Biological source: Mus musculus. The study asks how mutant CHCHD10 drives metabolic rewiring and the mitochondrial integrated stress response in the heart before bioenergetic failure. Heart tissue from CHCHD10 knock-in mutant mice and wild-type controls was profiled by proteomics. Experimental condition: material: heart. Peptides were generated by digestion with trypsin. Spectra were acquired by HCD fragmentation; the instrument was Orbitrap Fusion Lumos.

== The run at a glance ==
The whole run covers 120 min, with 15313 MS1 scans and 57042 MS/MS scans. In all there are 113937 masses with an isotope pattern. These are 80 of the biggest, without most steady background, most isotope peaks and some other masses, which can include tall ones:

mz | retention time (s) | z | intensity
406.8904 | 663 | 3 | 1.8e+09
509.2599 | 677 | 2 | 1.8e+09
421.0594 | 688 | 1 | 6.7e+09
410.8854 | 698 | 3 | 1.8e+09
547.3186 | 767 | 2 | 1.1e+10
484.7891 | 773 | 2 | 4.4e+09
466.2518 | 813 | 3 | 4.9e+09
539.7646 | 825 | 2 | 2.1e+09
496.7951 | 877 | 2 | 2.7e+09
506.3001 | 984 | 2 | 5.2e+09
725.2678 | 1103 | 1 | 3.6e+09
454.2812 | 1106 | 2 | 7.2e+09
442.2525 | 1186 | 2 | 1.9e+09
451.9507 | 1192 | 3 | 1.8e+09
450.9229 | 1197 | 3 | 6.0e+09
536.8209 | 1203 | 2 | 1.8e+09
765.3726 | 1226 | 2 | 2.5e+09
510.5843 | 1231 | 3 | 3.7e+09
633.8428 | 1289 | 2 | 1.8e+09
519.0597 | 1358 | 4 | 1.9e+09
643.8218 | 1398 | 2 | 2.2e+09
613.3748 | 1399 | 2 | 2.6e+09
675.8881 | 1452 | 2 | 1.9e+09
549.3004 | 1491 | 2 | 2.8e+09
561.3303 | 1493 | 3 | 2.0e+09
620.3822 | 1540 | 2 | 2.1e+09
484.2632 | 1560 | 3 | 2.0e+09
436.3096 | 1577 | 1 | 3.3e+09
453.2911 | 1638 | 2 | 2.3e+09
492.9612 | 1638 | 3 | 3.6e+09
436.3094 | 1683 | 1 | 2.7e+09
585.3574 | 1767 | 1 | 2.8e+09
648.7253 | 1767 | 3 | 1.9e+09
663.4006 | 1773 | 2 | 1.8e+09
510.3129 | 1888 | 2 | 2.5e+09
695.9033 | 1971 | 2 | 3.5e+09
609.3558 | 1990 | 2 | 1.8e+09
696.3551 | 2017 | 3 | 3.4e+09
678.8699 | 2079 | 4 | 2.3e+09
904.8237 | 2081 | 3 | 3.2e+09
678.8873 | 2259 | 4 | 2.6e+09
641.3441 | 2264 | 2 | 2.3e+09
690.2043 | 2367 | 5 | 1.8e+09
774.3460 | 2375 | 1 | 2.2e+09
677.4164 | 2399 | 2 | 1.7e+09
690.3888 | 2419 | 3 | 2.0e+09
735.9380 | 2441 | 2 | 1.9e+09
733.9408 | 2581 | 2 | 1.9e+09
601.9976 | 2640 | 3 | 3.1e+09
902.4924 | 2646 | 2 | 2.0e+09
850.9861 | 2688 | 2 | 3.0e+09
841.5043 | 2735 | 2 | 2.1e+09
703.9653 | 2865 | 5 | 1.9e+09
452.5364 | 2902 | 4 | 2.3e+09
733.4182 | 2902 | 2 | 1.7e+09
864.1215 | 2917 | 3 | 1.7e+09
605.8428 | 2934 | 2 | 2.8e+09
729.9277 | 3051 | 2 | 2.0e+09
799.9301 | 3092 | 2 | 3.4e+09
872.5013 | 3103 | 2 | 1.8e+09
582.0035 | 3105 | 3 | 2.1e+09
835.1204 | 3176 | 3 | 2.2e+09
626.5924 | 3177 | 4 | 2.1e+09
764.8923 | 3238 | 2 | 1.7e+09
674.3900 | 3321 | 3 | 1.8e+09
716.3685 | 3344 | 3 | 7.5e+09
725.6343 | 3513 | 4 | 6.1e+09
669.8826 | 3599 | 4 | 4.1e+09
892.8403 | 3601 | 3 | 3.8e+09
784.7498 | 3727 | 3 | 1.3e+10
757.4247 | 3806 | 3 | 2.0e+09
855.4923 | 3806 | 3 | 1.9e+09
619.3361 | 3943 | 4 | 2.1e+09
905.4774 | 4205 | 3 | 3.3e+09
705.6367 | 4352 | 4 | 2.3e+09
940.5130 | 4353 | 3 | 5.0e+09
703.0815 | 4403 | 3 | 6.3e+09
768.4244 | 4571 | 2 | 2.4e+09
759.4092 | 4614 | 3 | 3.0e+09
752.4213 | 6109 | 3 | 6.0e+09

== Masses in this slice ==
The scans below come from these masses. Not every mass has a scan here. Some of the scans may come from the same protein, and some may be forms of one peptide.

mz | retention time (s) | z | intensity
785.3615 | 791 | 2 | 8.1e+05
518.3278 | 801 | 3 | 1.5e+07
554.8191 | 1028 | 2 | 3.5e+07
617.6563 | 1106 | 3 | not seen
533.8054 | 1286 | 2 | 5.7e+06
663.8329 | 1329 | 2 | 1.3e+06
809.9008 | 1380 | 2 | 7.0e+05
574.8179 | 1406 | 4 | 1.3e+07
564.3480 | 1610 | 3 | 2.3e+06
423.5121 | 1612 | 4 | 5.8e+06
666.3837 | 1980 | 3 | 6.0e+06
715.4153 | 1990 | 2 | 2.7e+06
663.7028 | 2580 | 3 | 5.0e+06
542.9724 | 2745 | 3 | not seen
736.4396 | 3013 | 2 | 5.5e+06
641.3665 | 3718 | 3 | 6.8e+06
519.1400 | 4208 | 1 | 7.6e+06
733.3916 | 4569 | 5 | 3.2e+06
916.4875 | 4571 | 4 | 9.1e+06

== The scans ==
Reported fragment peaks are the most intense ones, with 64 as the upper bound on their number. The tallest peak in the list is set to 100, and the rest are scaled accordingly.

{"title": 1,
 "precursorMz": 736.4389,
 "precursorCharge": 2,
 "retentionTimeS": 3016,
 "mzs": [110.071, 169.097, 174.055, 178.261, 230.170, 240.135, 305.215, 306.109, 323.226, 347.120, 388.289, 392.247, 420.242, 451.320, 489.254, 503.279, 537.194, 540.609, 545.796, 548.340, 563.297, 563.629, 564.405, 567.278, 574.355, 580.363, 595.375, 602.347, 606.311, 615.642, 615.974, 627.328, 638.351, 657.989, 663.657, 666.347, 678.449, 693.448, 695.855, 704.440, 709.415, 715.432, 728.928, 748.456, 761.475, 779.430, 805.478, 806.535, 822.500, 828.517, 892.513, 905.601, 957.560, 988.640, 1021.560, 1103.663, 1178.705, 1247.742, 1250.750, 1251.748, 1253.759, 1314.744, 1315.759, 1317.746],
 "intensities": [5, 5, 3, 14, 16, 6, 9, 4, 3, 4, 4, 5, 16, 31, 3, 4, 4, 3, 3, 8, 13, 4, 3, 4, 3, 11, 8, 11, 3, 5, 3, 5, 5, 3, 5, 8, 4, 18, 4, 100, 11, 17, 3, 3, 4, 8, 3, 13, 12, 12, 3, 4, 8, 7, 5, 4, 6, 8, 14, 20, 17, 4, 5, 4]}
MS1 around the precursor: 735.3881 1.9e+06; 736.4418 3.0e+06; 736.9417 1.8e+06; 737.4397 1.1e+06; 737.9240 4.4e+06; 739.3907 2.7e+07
Ranked matches:
1. [TMTpro]-DM[Oxidation]VILEK[TMTpro]: very strong
Annotated peaks:
| m/z | ion |
|---|---|
| 305.215 | cleaved tag |
| 392.247 | a1 |
| 420.242 | b1 |
| 451.320 | y1 |
| 503.279 | b2-64 |
| 567.278 | b2 |
| 580.363 | y2 |
| 602.347 | b3-64 |
| 638.351 | a3 |
| 666.347 | b3 |
| 693.448 | y3 |
| 704.440 | precursor-64(2+) |
| 715.432 | b4-64 |
| 779.430 | b4 |
| 806.535 | y4 |
| 828.517 | b5-64 |
| 892.513 | b5 |
| 905.601 | y5 |
| 957.560 | b6-64 |
| 988.640 | y6-64 |
| 1021.560 | b6 |

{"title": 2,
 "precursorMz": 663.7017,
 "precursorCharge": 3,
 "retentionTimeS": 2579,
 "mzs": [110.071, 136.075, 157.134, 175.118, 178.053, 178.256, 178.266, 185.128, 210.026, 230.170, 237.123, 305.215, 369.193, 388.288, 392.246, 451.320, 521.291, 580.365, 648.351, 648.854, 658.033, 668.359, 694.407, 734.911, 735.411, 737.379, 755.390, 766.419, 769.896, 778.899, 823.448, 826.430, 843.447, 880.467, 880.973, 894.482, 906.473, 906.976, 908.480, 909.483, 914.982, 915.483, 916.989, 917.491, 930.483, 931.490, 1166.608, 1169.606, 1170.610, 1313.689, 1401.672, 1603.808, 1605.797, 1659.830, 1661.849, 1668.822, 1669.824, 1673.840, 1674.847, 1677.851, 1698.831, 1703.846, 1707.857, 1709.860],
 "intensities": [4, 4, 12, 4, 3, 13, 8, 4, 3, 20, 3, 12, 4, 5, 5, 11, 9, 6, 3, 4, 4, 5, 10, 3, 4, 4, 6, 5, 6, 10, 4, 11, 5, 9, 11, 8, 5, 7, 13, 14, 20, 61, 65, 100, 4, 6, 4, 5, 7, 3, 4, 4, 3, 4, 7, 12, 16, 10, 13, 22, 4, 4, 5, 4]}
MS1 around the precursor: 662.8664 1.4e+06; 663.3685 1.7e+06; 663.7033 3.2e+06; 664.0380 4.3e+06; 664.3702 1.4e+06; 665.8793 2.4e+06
Ranked matches:
1. [TMTpro]-SEFSALRAENEK[TMTpro]: strong
Annotated peaks:
| m/z | ion |
|---|---|
| 305.215 | cleaved tag |
| 392.246 | b1 |
| 451.320 | y1 |
| 521.291 | b2 |
| 580.365 | y2 |
| 648.351 | b9(2+) |
| 648.854 | b9(2+) isotope |
| 658.033 | precursor-17(3+) |
| 668.359 | b3 |
| 694.407 | y3 |
| 734.911 | y10(2+) |
| 735.411 | y10(2+) isotope |
| 737.379 | b4-18 |
| 755.390 | b4 |
| 769.896 | b11(2+) |
| 823.448 | y4 |
| 826.430 | b5 |
| 894.482 | y5 |

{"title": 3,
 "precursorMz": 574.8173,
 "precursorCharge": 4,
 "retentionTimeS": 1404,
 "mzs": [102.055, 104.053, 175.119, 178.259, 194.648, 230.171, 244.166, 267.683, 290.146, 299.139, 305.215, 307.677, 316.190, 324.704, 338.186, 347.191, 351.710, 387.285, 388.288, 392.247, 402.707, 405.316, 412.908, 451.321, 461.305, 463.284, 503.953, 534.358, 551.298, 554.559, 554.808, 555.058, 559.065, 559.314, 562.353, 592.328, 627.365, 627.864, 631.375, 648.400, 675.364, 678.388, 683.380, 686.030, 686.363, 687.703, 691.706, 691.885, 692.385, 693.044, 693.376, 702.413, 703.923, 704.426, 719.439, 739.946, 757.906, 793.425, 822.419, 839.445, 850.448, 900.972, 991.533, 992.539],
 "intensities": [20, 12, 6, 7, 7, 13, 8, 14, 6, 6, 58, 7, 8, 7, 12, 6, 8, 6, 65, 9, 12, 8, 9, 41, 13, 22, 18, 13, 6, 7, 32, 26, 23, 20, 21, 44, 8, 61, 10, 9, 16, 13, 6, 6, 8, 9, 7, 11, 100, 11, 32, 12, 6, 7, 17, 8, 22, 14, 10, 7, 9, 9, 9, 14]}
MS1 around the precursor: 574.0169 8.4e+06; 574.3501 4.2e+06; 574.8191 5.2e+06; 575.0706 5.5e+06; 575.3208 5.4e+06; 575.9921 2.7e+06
Ranked matches: unassigned

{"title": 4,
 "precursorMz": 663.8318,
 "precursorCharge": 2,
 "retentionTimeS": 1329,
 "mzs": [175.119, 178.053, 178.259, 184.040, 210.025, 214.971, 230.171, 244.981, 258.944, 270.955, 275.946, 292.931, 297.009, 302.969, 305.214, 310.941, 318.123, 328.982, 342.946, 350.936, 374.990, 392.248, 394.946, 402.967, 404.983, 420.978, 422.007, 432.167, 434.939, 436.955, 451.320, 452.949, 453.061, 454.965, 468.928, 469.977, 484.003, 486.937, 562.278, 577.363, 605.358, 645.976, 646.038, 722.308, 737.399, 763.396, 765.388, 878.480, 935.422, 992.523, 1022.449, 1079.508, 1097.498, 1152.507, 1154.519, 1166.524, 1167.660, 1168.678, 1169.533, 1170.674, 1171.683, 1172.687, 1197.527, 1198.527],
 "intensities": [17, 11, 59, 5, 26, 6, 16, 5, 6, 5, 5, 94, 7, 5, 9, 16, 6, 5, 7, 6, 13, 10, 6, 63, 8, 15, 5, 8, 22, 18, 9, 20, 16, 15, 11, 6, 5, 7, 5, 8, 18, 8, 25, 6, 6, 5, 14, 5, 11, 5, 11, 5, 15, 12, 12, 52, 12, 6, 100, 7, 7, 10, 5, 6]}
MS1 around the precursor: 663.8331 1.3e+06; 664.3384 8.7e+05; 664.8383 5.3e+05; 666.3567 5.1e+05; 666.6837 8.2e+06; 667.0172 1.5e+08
Ranked matches:
1. [TMTpro]-SGGVC[Carbamidomethyl]LNC[Carbamidomethyl]R: strong
Annotated peaks:
| m/z | ion |
|---|---|
| 175.119 | y1 |
| 305.214 | cleaved tag |
| 318.123 | y2-17 |
| 392.248 | b1 |
| 432.167 | y3-17 |
| 562.278 | y4 |
| 577.363 | a4 |
| 605.358 | b4 |
| 722.308 | y5 |
| 737.399 | a5 |
| 765.388 | b5 |
| 878.480 | b6 |
| 935.422 | y8 |
| 992.523 | b7 |

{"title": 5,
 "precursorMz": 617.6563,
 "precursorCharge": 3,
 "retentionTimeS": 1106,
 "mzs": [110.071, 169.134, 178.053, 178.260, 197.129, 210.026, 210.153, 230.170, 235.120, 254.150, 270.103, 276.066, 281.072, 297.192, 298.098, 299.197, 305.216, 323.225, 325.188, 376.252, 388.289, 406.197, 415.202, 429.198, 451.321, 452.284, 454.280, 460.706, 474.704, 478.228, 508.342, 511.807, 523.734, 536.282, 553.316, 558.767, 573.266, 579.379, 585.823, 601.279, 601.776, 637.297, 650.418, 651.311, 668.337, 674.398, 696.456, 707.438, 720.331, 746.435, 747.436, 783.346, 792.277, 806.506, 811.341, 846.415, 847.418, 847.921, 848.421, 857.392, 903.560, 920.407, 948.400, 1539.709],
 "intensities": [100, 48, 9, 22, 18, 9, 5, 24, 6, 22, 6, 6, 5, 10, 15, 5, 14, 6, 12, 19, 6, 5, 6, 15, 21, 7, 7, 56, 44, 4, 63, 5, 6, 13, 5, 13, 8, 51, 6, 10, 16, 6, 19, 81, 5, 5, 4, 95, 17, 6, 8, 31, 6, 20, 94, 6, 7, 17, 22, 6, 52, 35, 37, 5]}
Ranked matches:
1. [TMTpro]-AC[Carbamidomethyl]DC[Carbamidomethyl]HPVGAAGK[TMTpro]: very strong
Annotated peaks:
| m/z | ion |
|---|---|
| 110.071 | imm. H |
| 169.134 | int PV-28 |
| 197.129 | int PV |
| 235.120 | int HP |
| 254.150 | int PVG |
| 270.103 | int C[Carbamidomethyl]H-28 |
| 276.066 | int C[Carbamidomethyl]D |
| 298.098 | int C[Carbamidomethyl]H |
| 305.216 | cleaved tag |
| 325.188 | int PVGA |
| 376.252 | b1 |
| 451.321 | y1 |
| 452.284 | y7(2+) |
| 474.704 | b5(2+) |
| 508.342 | y2 |
| 536.282 | b2 |
| 579.379 | y3 |
| 601.279 | b8(2+) |
| 650.418 | y4 |
| 651.311 | b3 |
| 707.438 | y5 |
| 783.346 | a4 |
| 806.506 | y6 |
| 811.341 | b4 |
| 903.560 | y7 |
| 920.407 | a5 |
| 948.400 | b5 |

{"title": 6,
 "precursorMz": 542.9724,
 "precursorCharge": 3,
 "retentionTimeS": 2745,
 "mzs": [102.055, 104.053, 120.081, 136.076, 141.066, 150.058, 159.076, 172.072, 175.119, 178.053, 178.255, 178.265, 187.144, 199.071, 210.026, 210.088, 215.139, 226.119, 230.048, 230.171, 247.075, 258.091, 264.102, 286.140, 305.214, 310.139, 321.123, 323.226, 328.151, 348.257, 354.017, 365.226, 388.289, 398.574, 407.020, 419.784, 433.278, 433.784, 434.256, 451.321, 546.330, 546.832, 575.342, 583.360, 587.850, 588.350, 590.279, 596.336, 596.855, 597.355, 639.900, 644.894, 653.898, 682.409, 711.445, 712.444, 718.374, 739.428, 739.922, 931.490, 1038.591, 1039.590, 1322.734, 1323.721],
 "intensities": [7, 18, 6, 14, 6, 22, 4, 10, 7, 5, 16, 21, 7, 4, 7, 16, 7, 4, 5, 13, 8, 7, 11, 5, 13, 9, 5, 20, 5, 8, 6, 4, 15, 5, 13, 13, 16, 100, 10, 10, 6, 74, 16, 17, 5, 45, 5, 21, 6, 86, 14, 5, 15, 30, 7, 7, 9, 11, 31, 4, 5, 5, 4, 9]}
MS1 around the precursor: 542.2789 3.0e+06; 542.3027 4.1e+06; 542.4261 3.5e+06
Ranked matches:
1. [TMTpro]-EK[TMTpro]PETLGNM: very strong
Annotated peaks:
| m/z | ion |
|---|---|
| 102.055 | imm. E |
| 104.053 | imm. M |
| 150.058 | y1 |
| 172.072 | int GN |
| 187.144 | int TL-28 |
| 215.139 | int TL |
| 247.075 | y2-17 |
| 264.102 | y2 |
| 305.214 | cleaved tag |
| 310.139 | int PET-18 |
| 321.123 | y3 |
| 328.151 | int PET |
| 433.784 | b2(2+) |
| 434.256 | b1 |
| 546.832 | b4(2+) |
| 588.350 | b5-18(2+) |
| 597.355 | b5(2+) |
| 644.894 | b6-18(2+) |
| 653.898 | b6(2+) |
| 682.409 | b7(2+) |
| 739.428 | b8(2+) |

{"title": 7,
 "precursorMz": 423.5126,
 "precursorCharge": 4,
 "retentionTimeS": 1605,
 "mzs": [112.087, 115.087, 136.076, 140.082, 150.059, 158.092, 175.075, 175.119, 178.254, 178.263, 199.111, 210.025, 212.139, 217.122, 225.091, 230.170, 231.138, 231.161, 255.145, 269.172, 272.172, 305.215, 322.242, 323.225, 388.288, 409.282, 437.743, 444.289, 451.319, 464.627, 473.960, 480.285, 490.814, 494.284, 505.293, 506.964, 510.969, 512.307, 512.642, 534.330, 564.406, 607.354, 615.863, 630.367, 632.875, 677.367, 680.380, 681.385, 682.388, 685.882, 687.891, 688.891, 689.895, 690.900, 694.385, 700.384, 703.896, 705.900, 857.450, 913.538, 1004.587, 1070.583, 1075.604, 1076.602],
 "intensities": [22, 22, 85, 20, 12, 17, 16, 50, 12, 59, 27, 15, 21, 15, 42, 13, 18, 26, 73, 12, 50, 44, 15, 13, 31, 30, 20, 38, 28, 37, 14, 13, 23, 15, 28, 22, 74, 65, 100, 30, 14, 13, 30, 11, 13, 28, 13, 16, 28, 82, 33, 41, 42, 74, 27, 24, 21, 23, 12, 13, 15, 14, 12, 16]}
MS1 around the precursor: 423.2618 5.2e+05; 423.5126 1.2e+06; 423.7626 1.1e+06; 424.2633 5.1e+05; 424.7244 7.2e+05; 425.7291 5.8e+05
Ranked matches:
1. [TMTpro]-RYSYLK[TMTpro]PR: very strong
Annotated peaks:
| m/z | ion |
|---|---|
| 112.087 | imm. R-17 |
| 136.076 | imm. Y |
| 158.092 | y1-17 |
| 175.119 | y1 |
| 231.161 | b1(2+) |
| 255.145 | y2-17 |
| 272.172 | y2 |
| 305.215 | cleaved tag |
| 409.282 | y4(2+) |
| 437.743 | b4(2+) |
| 473.960 | b6(3+) |
| 490.814 | y5(2+) |
| 494.284 | b5(2+) |
| 534.330 | y6(2+) |
| 607.354 | b2-17 |
| 615.863 | y7(2+) |
| 694.385 | b3-17 |
| 857.450 | b4-17 |

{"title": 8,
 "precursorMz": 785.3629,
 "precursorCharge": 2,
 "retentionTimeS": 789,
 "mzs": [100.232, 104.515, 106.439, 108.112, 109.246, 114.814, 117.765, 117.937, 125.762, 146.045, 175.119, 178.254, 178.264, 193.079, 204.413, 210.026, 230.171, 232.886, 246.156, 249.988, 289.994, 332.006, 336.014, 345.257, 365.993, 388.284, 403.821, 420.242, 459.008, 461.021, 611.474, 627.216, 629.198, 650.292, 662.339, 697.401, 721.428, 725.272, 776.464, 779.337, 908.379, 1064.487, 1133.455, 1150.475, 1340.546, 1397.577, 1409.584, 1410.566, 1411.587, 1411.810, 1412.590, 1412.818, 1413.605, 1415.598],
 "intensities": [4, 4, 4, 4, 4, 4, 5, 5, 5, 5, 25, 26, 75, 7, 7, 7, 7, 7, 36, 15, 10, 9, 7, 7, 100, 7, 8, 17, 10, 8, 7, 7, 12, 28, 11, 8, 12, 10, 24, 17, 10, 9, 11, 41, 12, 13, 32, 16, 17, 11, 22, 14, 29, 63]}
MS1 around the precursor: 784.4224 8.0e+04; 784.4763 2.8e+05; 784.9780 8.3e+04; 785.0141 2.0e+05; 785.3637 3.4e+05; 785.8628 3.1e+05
Ranked matches:
1. [TMTpro]-DNQEESGMEAR: very strong
Annotated peaks:
| m/z | ion |
|---|---|
| 175.119 | y1 |
| 246.156 | y2 |
| 420.242 | b1 |
| 650.292 | y6 |
| 662.339 | b3 |
| 779.337 | y7 |
| 908.379 | y8 |
| 1064.487 | b7 |
| 1133.455 | y10-17 |
| 1150.475 | y10 |

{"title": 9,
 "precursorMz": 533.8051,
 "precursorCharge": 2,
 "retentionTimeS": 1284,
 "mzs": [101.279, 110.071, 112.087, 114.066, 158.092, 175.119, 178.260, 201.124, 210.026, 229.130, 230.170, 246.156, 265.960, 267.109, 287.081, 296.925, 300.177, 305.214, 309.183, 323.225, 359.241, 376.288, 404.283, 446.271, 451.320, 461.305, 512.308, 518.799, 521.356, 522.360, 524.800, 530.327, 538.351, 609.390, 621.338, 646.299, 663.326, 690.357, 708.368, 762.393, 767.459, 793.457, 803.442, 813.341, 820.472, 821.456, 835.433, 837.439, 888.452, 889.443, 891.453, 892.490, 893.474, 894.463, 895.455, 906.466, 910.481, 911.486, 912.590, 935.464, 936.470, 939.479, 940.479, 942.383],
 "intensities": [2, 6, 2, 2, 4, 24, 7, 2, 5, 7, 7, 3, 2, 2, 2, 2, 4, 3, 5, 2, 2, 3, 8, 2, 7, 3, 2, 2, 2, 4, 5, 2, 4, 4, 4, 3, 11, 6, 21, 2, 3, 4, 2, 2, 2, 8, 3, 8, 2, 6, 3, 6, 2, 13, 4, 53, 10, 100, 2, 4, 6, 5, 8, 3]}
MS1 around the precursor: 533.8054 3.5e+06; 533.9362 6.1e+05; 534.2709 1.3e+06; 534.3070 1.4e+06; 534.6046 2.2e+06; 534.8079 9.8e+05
Ranked matches:
1. [TMTpro]-VGC[Carbamidomethyl]SIAR: very strong
Annotated peaks:
| m/z | ion |
|---|---|
| 112.087 | imm. R-17 |
| 158.092 | y1-17 |
| 175.119 | y1 |
| 229.130 | y2-17 |
| 246.156 | y2 |
| 305.214 | cleaved tag |
| 359.241 | y3 |
| 376.288 | a1 |
| 404.283 | b1 |
| 446.271 | y4 |
| 461.305 | b2 |
| 524.800 | precursor-18(2+) |
| 621.338 | b3 |
| 646.299 | y6-17 |
| 663.326 | y6 |
| 690.357 | b4-18 |
| 708.368 | b4 |
| 793.457 | a5 |
| 803.442 | b5-18 |
| 821.456 | b5 |
| 892.490 | b6 |

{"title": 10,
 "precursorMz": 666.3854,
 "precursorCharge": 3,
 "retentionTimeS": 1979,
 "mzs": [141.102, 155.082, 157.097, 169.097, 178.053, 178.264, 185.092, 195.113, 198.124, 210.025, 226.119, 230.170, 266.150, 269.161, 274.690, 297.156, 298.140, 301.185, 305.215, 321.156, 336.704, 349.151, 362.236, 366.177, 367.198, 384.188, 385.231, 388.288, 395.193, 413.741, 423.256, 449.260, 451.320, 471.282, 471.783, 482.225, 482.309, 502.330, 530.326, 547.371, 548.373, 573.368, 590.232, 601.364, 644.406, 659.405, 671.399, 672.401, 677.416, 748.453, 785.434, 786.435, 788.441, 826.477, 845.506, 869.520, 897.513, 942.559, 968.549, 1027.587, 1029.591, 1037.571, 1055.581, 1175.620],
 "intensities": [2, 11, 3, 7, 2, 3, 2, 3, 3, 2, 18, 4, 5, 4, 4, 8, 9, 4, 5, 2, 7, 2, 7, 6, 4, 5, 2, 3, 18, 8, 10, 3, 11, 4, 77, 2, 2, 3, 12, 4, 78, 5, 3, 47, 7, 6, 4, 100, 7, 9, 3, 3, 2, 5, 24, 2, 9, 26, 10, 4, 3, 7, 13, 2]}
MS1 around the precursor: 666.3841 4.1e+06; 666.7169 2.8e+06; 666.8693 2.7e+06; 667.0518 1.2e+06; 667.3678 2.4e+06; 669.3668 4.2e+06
Ranked matches:
1. [TMTpro]-GPAAAPGAASPPAEPK[TMTpro]: very strong
Annotated peaks:
| m/z | ion |
|---|---|
| 141.102 | int PA-28 |
| 155.082 | int PG |
| 157.097 | int SP-28 |
| 169.097 | int PA |
| 185.092 | int SP |
| 195.113 | int PP |
| 226.119 | int APG |
| 266.150 | int PPA |
| 274.690 | y2(2+) |
| 297.156 | int AAPG |
| 298.140 | int PAE |
| 305.215 | cleaved tag |
| 362.236 | b1 |
| 384.188 | int PGAAS |
| 395.193 | int PPAE |
| 423.256 | y5(2+) |
| 451.320 | y1 |
| 471.783 | y6(2+) |
| 502.330 | a3 |
| 530.326 | b3 |
| 548.373 | y2 |
| 573.368 | a4 |
| 601.364 | b4 |
| 644.406 | a5 |
| 659.405 | y3-18 |
| 672.401 | b5 |
| 677.416 | y3 |
| 748.453 | y4 |
| 826.477 | b7 |
| 845.506 | y5 |
| 869.520 | a8 |
| 897.513 | b8 |
| 942.559 | y6 |
| 968.549 | b9 |
| 1027.587 | a10 |
| 1029.591 | y7 |
| 1037.571 | b10-18 |
| 1055.581 | b10 |

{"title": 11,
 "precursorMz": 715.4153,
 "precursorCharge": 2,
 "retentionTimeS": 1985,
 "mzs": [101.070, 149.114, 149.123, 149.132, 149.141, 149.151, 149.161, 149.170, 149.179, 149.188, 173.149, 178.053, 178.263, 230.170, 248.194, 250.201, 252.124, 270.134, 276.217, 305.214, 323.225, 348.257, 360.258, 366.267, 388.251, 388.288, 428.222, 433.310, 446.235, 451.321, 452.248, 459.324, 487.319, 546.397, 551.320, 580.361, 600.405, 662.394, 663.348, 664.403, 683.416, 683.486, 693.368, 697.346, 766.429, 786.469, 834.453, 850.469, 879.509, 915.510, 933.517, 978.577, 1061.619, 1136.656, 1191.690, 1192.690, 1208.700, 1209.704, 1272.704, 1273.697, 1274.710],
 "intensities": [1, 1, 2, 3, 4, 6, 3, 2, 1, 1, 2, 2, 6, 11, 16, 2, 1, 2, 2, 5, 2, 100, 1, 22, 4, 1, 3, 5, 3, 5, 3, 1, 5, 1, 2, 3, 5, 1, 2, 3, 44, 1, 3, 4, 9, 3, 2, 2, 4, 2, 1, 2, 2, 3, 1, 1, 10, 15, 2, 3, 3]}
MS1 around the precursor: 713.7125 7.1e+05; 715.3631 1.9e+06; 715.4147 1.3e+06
Ranked matches:
1. [TMTpro]-M[Oxidation]VIGEEK[TMTpro]: strong
Annotated peaks:
| m/z | ion |
|---|---|
| 305.214 | cleaved tag |
| 433.310 | y1-18 |
| 451.321 | y1 |
| 452.248 | b1 |
| 487.319 | b2-64 |
| 551.320 | b2 |
| 580.361 | y2 |
| 600.405 | b3-64 |
| 664.403 | b3 |
| 683.416 | precursor-64(2+) |
| 766.429 | y4 |
| 786.469 | b5-64 |
| 850.469 | b5 |
| 879.509 | y5 |
| 915.510 | b6-64 |
| 978.577 | y6 |

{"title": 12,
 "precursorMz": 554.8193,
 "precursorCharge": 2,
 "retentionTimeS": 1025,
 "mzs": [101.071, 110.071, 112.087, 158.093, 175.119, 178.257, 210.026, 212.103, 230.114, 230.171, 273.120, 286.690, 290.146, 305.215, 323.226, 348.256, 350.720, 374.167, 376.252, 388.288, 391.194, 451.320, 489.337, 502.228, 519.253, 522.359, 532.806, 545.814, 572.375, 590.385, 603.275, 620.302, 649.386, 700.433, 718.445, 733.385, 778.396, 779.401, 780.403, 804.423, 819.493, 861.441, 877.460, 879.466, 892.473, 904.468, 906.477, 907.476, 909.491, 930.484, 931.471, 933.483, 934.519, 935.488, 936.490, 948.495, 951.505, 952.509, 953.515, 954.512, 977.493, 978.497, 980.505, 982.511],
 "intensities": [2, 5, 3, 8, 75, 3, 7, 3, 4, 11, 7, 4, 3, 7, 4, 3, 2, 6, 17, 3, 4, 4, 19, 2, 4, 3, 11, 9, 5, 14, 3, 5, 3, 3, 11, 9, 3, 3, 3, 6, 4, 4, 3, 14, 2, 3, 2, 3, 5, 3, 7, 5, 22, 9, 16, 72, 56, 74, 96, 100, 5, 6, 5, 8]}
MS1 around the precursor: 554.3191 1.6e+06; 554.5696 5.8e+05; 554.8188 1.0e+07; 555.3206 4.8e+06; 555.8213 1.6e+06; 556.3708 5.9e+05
Ranked matches:
1. [TMTpro]-ALTQTDR: very strong
Annotated peaks:
| m/z | ion |
|---|---|
| 101.071 | imm. Q |
| 112.087 | imm. R-17 |
| 158.093 | y1-17 |
| 175.119 | y1 |
| 273.120 | y2-17 |
| 290.146 | y2 |
| 305.215 | cleaved tag |
| 348.256 | a1 |
| 374.167 | y3-17 |
| 376.252 | b1 |
| 391.194 | y3 |
| 489.337 | b2 |
| 502.228 | y4-17 |
| 519.253 | y4 |
| 545.814 | precursor-18(2+) |
| 572.375 | b3-18 |
| 590.385 | b3 |
| 603.275 | y5-17 |
| 620.302 | y5 |
| 700.433 | b4-18 |
| 718.445 | b4 |
| 733.385 | y6 |
| 819.493 | b5 |
| 934.519 | b6 |

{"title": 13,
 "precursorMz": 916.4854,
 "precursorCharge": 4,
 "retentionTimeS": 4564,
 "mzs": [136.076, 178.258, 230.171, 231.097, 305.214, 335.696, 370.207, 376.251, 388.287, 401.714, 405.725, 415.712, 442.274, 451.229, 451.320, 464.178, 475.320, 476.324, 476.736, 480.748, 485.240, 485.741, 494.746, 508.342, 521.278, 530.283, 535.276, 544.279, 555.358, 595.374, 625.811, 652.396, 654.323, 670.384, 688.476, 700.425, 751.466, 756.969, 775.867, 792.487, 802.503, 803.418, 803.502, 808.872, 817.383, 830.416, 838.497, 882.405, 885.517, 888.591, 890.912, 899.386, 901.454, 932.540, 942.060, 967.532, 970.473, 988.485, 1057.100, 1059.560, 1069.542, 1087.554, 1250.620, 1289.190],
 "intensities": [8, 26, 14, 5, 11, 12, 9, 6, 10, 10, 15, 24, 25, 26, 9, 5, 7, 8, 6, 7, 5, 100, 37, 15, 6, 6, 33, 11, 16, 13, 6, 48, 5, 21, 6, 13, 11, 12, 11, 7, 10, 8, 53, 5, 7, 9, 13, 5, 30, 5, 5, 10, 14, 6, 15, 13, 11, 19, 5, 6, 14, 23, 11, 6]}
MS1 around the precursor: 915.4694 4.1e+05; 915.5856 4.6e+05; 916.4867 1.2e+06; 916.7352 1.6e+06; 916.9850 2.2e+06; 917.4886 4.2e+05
Ranked matches:
1. [TMTpro]-HIDC[Carbamidomethyl]ASVYGNETEIGEALK[TMTpro]ESVGSGK[TMTpro]: very strong
Annotated peaks:
| m/z | ion |
|---|---|
| 136.076 | imm. Y |
| 231.097 | int ET |
| 305.214 | cleaved tag |
| 335.696 | b3(2+) |
| 415.712 | b4(2+) |
| 442.274 | b1 |
| 451.229 | b5(2+) |
| 451.320 | y1 |
| 464.178 | int YGNE |
| 485.741 | b6-18(2+) |
| 494.746 | b6(2+) |
| 508.342 | y2 |
| 535.276 | b7-18(2+) |
| 544.279 | b7(2+) |
| 555.358 | b2 |
| 595.374 | y3 |
| 625.811 | b8(2+) |
| 652.396 | y4 |
| 654.323 | b9(2+) |
| 670.384 | b3 |
| 700.425 | y8(2+) |
| 751.466 | y5 |
| 756.969 | y9(2+) |
| 775.867 | b11(2+) |
| 792.487 | y10(2+) |
| 817.383 | b12-18(2+) |
| 830.416 | b4 |
| 838.497 | y6 |
| 882.405 | b13-17(2+) |
| 885.517 | y12(2+) |
| 890.912 | b13(2+) |
| 901.454 | b5 |
| 942.060 | y13(2+) |
| 967.532 | y7 |
| 970.473 | b6-18 |
| 988.485 | b6 |
| 1057.100 | y15(2+) |
| 1059.560 | a7 |
| 1069.542 | b7-18 |
| 1087.554 | b7 |
| 1250.620 | b8 |

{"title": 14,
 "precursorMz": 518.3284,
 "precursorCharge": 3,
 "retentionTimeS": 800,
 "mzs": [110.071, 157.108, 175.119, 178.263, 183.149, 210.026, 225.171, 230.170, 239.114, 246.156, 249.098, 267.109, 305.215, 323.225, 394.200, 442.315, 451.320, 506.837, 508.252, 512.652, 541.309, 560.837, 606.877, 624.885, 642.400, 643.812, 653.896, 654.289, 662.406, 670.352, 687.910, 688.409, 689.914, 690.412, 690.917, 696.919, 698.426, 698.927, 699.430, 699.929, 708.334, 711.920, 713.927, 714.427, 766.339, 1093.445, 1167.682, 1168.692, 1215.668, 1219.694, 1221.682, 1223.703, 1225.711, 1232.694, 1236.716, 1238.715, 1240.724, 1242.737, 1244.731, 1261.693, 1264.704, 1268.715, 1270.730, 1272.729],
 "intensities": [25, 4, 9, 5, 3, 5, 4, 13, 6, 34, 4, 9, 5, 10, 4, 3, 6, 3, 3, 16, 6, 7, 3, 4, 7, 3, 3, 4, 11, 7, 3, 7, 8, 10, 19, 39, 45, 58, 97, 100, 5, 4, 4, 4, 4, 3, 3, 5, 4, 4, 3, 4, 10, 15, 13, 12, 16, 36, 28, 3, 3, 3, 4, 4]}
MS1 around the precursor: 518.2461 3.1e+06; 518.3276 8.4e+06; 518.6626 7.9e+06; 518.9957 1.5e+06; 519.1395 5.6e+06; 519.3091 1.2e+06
Ranked matches:
1. RIAAEEK[TMTpro]K[TMTpro]: strong
Annotated peaks:
| m/z | ion |
|---|---|
| 305.215 | cleaved tag |
| 442.315 | y2(2+) |
| 451.320 | y1 |
| 506.837 | y3(2+) |
| 512.652 | precursor-17(3+) |
| 541.309 | b5 |
| 606.877 | y5(2+) |
| 642.400 | y6(2+) |
| 670.352 | b6 |

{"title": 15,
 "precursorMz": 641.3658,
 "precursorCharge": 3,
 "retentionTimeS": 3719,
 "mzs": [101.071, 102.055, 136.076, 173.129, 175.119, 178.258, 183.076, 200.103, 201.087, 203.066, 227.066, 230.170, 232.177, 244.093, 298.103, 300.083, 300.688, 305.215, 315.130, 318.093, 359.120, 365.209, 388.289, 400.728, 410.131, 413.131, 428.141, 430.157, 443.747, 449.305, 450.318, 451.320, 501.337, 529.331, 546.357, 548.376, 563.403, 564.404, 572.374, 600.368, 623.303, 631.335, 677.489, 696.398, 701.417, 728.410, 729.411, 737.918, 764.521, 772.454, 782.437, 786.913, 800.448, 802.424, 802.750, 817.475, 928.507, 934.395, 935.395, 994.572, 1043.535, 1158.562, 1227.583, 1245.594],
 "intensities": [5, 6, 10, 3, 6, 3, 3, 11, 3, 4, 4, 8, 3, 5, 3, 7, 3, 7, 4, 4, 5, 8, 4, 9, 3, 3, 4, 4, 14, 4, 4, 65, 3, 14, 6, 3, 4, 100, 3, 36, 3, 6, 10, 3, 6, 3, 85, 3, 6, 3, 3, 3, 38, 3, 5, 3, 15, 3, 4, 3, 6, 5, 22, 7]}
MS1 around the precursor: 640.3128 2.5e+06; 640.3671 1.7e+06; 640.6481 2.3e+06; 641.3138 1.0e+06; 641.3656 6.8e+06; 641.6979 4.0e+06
Ranked matches:
1. [TMTpro]-E[Dehydrated]LAEAQDDSILK[TMTpro]: strong
Annotated peaks:
| m/z | ion |
|---|---|
| 101.071 | imm. Q |
| 102.055 | imm. E |
| 183.076 | int AE-18 |
| 200.103 | int AQ |
| 201.087 | int AE |
| 203.066 | int DS |
| 244.093 | int QD |
| 300.083 | int DDS-18 |
| 305.215 | cleaved tag |
| 315.130 | int AQD |
| 318.093 | int DDS |
| 359.120 | int QDD |
| 430.157 | int AQDD |
| 451.320 | y1 |
| 501.337 | a2 |
| 529.331 | b2 |
| 564.404 | y2 |
| 572.374 | a3 |
| 600.368 | b3 |
| 677.489 | y3 |
| 701.417 | a4 |
| 729.411 | b4 |
| 764.521 | y4 |
| 772.454 | a5 |
| 782.437 | b5-18 |
| 800.448 | b5 |
| 928.507 | b6 |
| 994.572 | y6 |
| 1043.535 | b7 |
| 1158.562 | b8 |
| 1227.583 | b9-18 |
| 1245.594 | b9 |

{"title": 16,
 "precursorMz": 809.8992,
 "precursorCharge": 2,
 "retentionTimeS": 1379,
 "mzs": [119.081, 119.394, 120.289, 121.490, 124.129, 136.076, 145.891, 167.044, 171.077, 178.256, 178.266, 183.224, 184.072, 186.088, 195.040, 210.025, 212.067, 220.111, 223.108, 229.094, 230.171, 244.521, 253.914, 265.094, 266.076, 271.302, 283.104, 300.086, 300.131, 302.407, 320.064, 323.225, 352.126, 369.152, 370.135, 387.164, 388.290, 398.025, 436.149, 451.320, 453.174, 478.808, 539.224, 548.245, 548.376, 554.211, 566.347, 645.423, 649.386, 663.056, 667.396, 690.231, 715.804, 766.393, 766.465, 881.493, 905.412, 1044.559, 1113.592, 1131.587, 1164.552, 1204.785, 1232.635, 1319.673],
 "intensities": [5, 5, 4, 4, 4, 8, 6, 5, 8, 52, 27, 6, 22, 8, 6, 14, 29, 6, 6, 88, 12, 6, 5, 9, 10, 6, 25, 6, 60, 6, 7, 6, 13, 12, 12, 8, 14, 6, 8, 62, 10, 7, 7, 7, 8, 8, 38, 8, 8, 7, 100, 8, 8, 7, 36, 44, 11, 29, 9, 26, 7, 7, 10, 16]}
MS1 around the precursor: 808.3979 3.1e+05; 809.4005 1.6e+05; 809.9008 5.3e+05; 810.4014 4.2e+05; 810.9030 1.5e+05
Ranked matches:
1. NNASTSYDVTDK[TMTpro]: very strong
Annotated peaks:
| m/z | ion |
|---|---|
| 136.076 | imm. Y |
| 186.088 | int NA |
| 212.067 | b2-17 |
| 229.094 | b2 |
| 283.104 | b3-17 |
| 300.131 | b3 |
| 369.152 | b4-18 |
| 370.135 | b4-17 |
| 387.164 | b4 |
| 451.320 | y1 |
| 566.347 | y2 |
| 649.386 | y3-18 |
| 667.396 | y3 |
| 766.465 | y4 |
| 881.493 | y5 |
| 1044.559 | y6 |
| 1131.587 | y7 |
| 1232.635 | y8 |
| 1319.673 | y9 |

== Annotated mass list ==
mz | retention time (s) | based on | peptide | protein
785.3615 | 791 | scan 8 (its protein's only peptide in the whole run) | [TMTpro]-DNQEESGMEAR | Zmpste24 (rests on one peptide)
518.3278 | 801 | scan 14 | RIAAEEK[TMTpro]K[TMTpro] | Atp5me
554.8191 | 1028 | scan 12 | [TMTpro]-ALTQTDR | Mcur1
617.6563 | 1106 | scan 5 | [TMTpro]-AC[Carbamidomethyl]DC[Carbamidomethyl]HPVGAAGK[TMTpro] | Ntn1 (or a close relative)
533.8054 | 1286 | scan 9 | [TMTpro]-VGC[Carbamidomethyl]SIAR | Rpl3l
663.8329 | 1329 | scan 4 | [TMTpro]-SGGVC[Carbamidomethyl]LNC[Carbamidomethyl]R | Ntn1 (or a close relative)
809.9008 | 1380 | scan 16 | NNASTSYDVTDK[TMTpro] | Rpl3l
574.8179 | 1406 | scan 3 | unassigned | -
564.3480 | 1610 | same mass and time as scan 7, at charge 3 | [TMTpro]-RYSYLK[TMTpro]PR | Atp5me
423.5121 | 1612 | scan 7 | [TMTpro]-RYSYLK[TMTpro]PR | Atp5me
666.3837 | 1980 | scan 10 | [TMTpro]-GPAAAPGAASPPAEPK[TMTpro] | Ubqln2
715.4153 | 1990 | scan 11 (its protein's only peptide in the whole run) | [TMTpro]-M[Oxidation]VIGEEK[TMTpro] | Tamm41 (rests on one peptide)
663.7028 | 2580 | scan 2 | [TMTpro]-SEFSALRAENEK[TMTpro] | Mcur1
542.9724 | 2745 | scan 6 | [TMTpro]-EK[TMTpro]PETLGNM | Rpl3l
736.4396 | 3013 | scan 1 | [TMTpro]-DM[Oxidation]VILEK[TMTpro] | Mcur1 (or a close relative)
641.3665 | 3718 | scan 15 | [TMTpro]-E[Dehydrated]LAEAQDDSILK[TMTpro] | Atp5me
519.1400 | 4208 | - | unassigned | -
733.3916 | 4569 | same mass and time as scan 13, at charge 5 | [TMTpro]-HIDC[Carbamidomethyl]ASVYGNETEIGEALK[TMTpro]ESVGSGK[TMTpro] | Akr1a1
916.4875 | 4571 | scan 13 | [TMTpro]-HIDC[Carbamidomethyl]ASVYGNETEIGEALK[TMTpro]ESVGSGK[TMTpro] | Akr1a1

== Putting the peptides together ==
- Scans 1, 2 and 12: 3 peptides of Mitochondrial calcium uniporter regulator 1 (Mcur1, Q9CXD6). These scans cover residues 211-229 and 291-297 of its 340 residues. 1 of the peptides could also come from a close relative.
- Scans 4 and 5: 2 peptides of Netrin-1 (Ntn1, O09118). These scans cover residues 364-372 and 403-414 of its 604 residues. Each could also come from a close relative.
- Scans 6, 9 and 16: 3 peptides of Large ribosomal subunit protein uL3-like (Rpl3l, E9PWZ3). These scans cover residues 262-268, 301-312 and 399-407 of its 407 residues.
- Scans 7, 14 and 15: 3 peptides of ATP synthase F(0) complex subunit e, mitochondrial (Atp5me, Q06185). These scans cover residues 29-36, 42-49 and 60-71 of its 71 residues.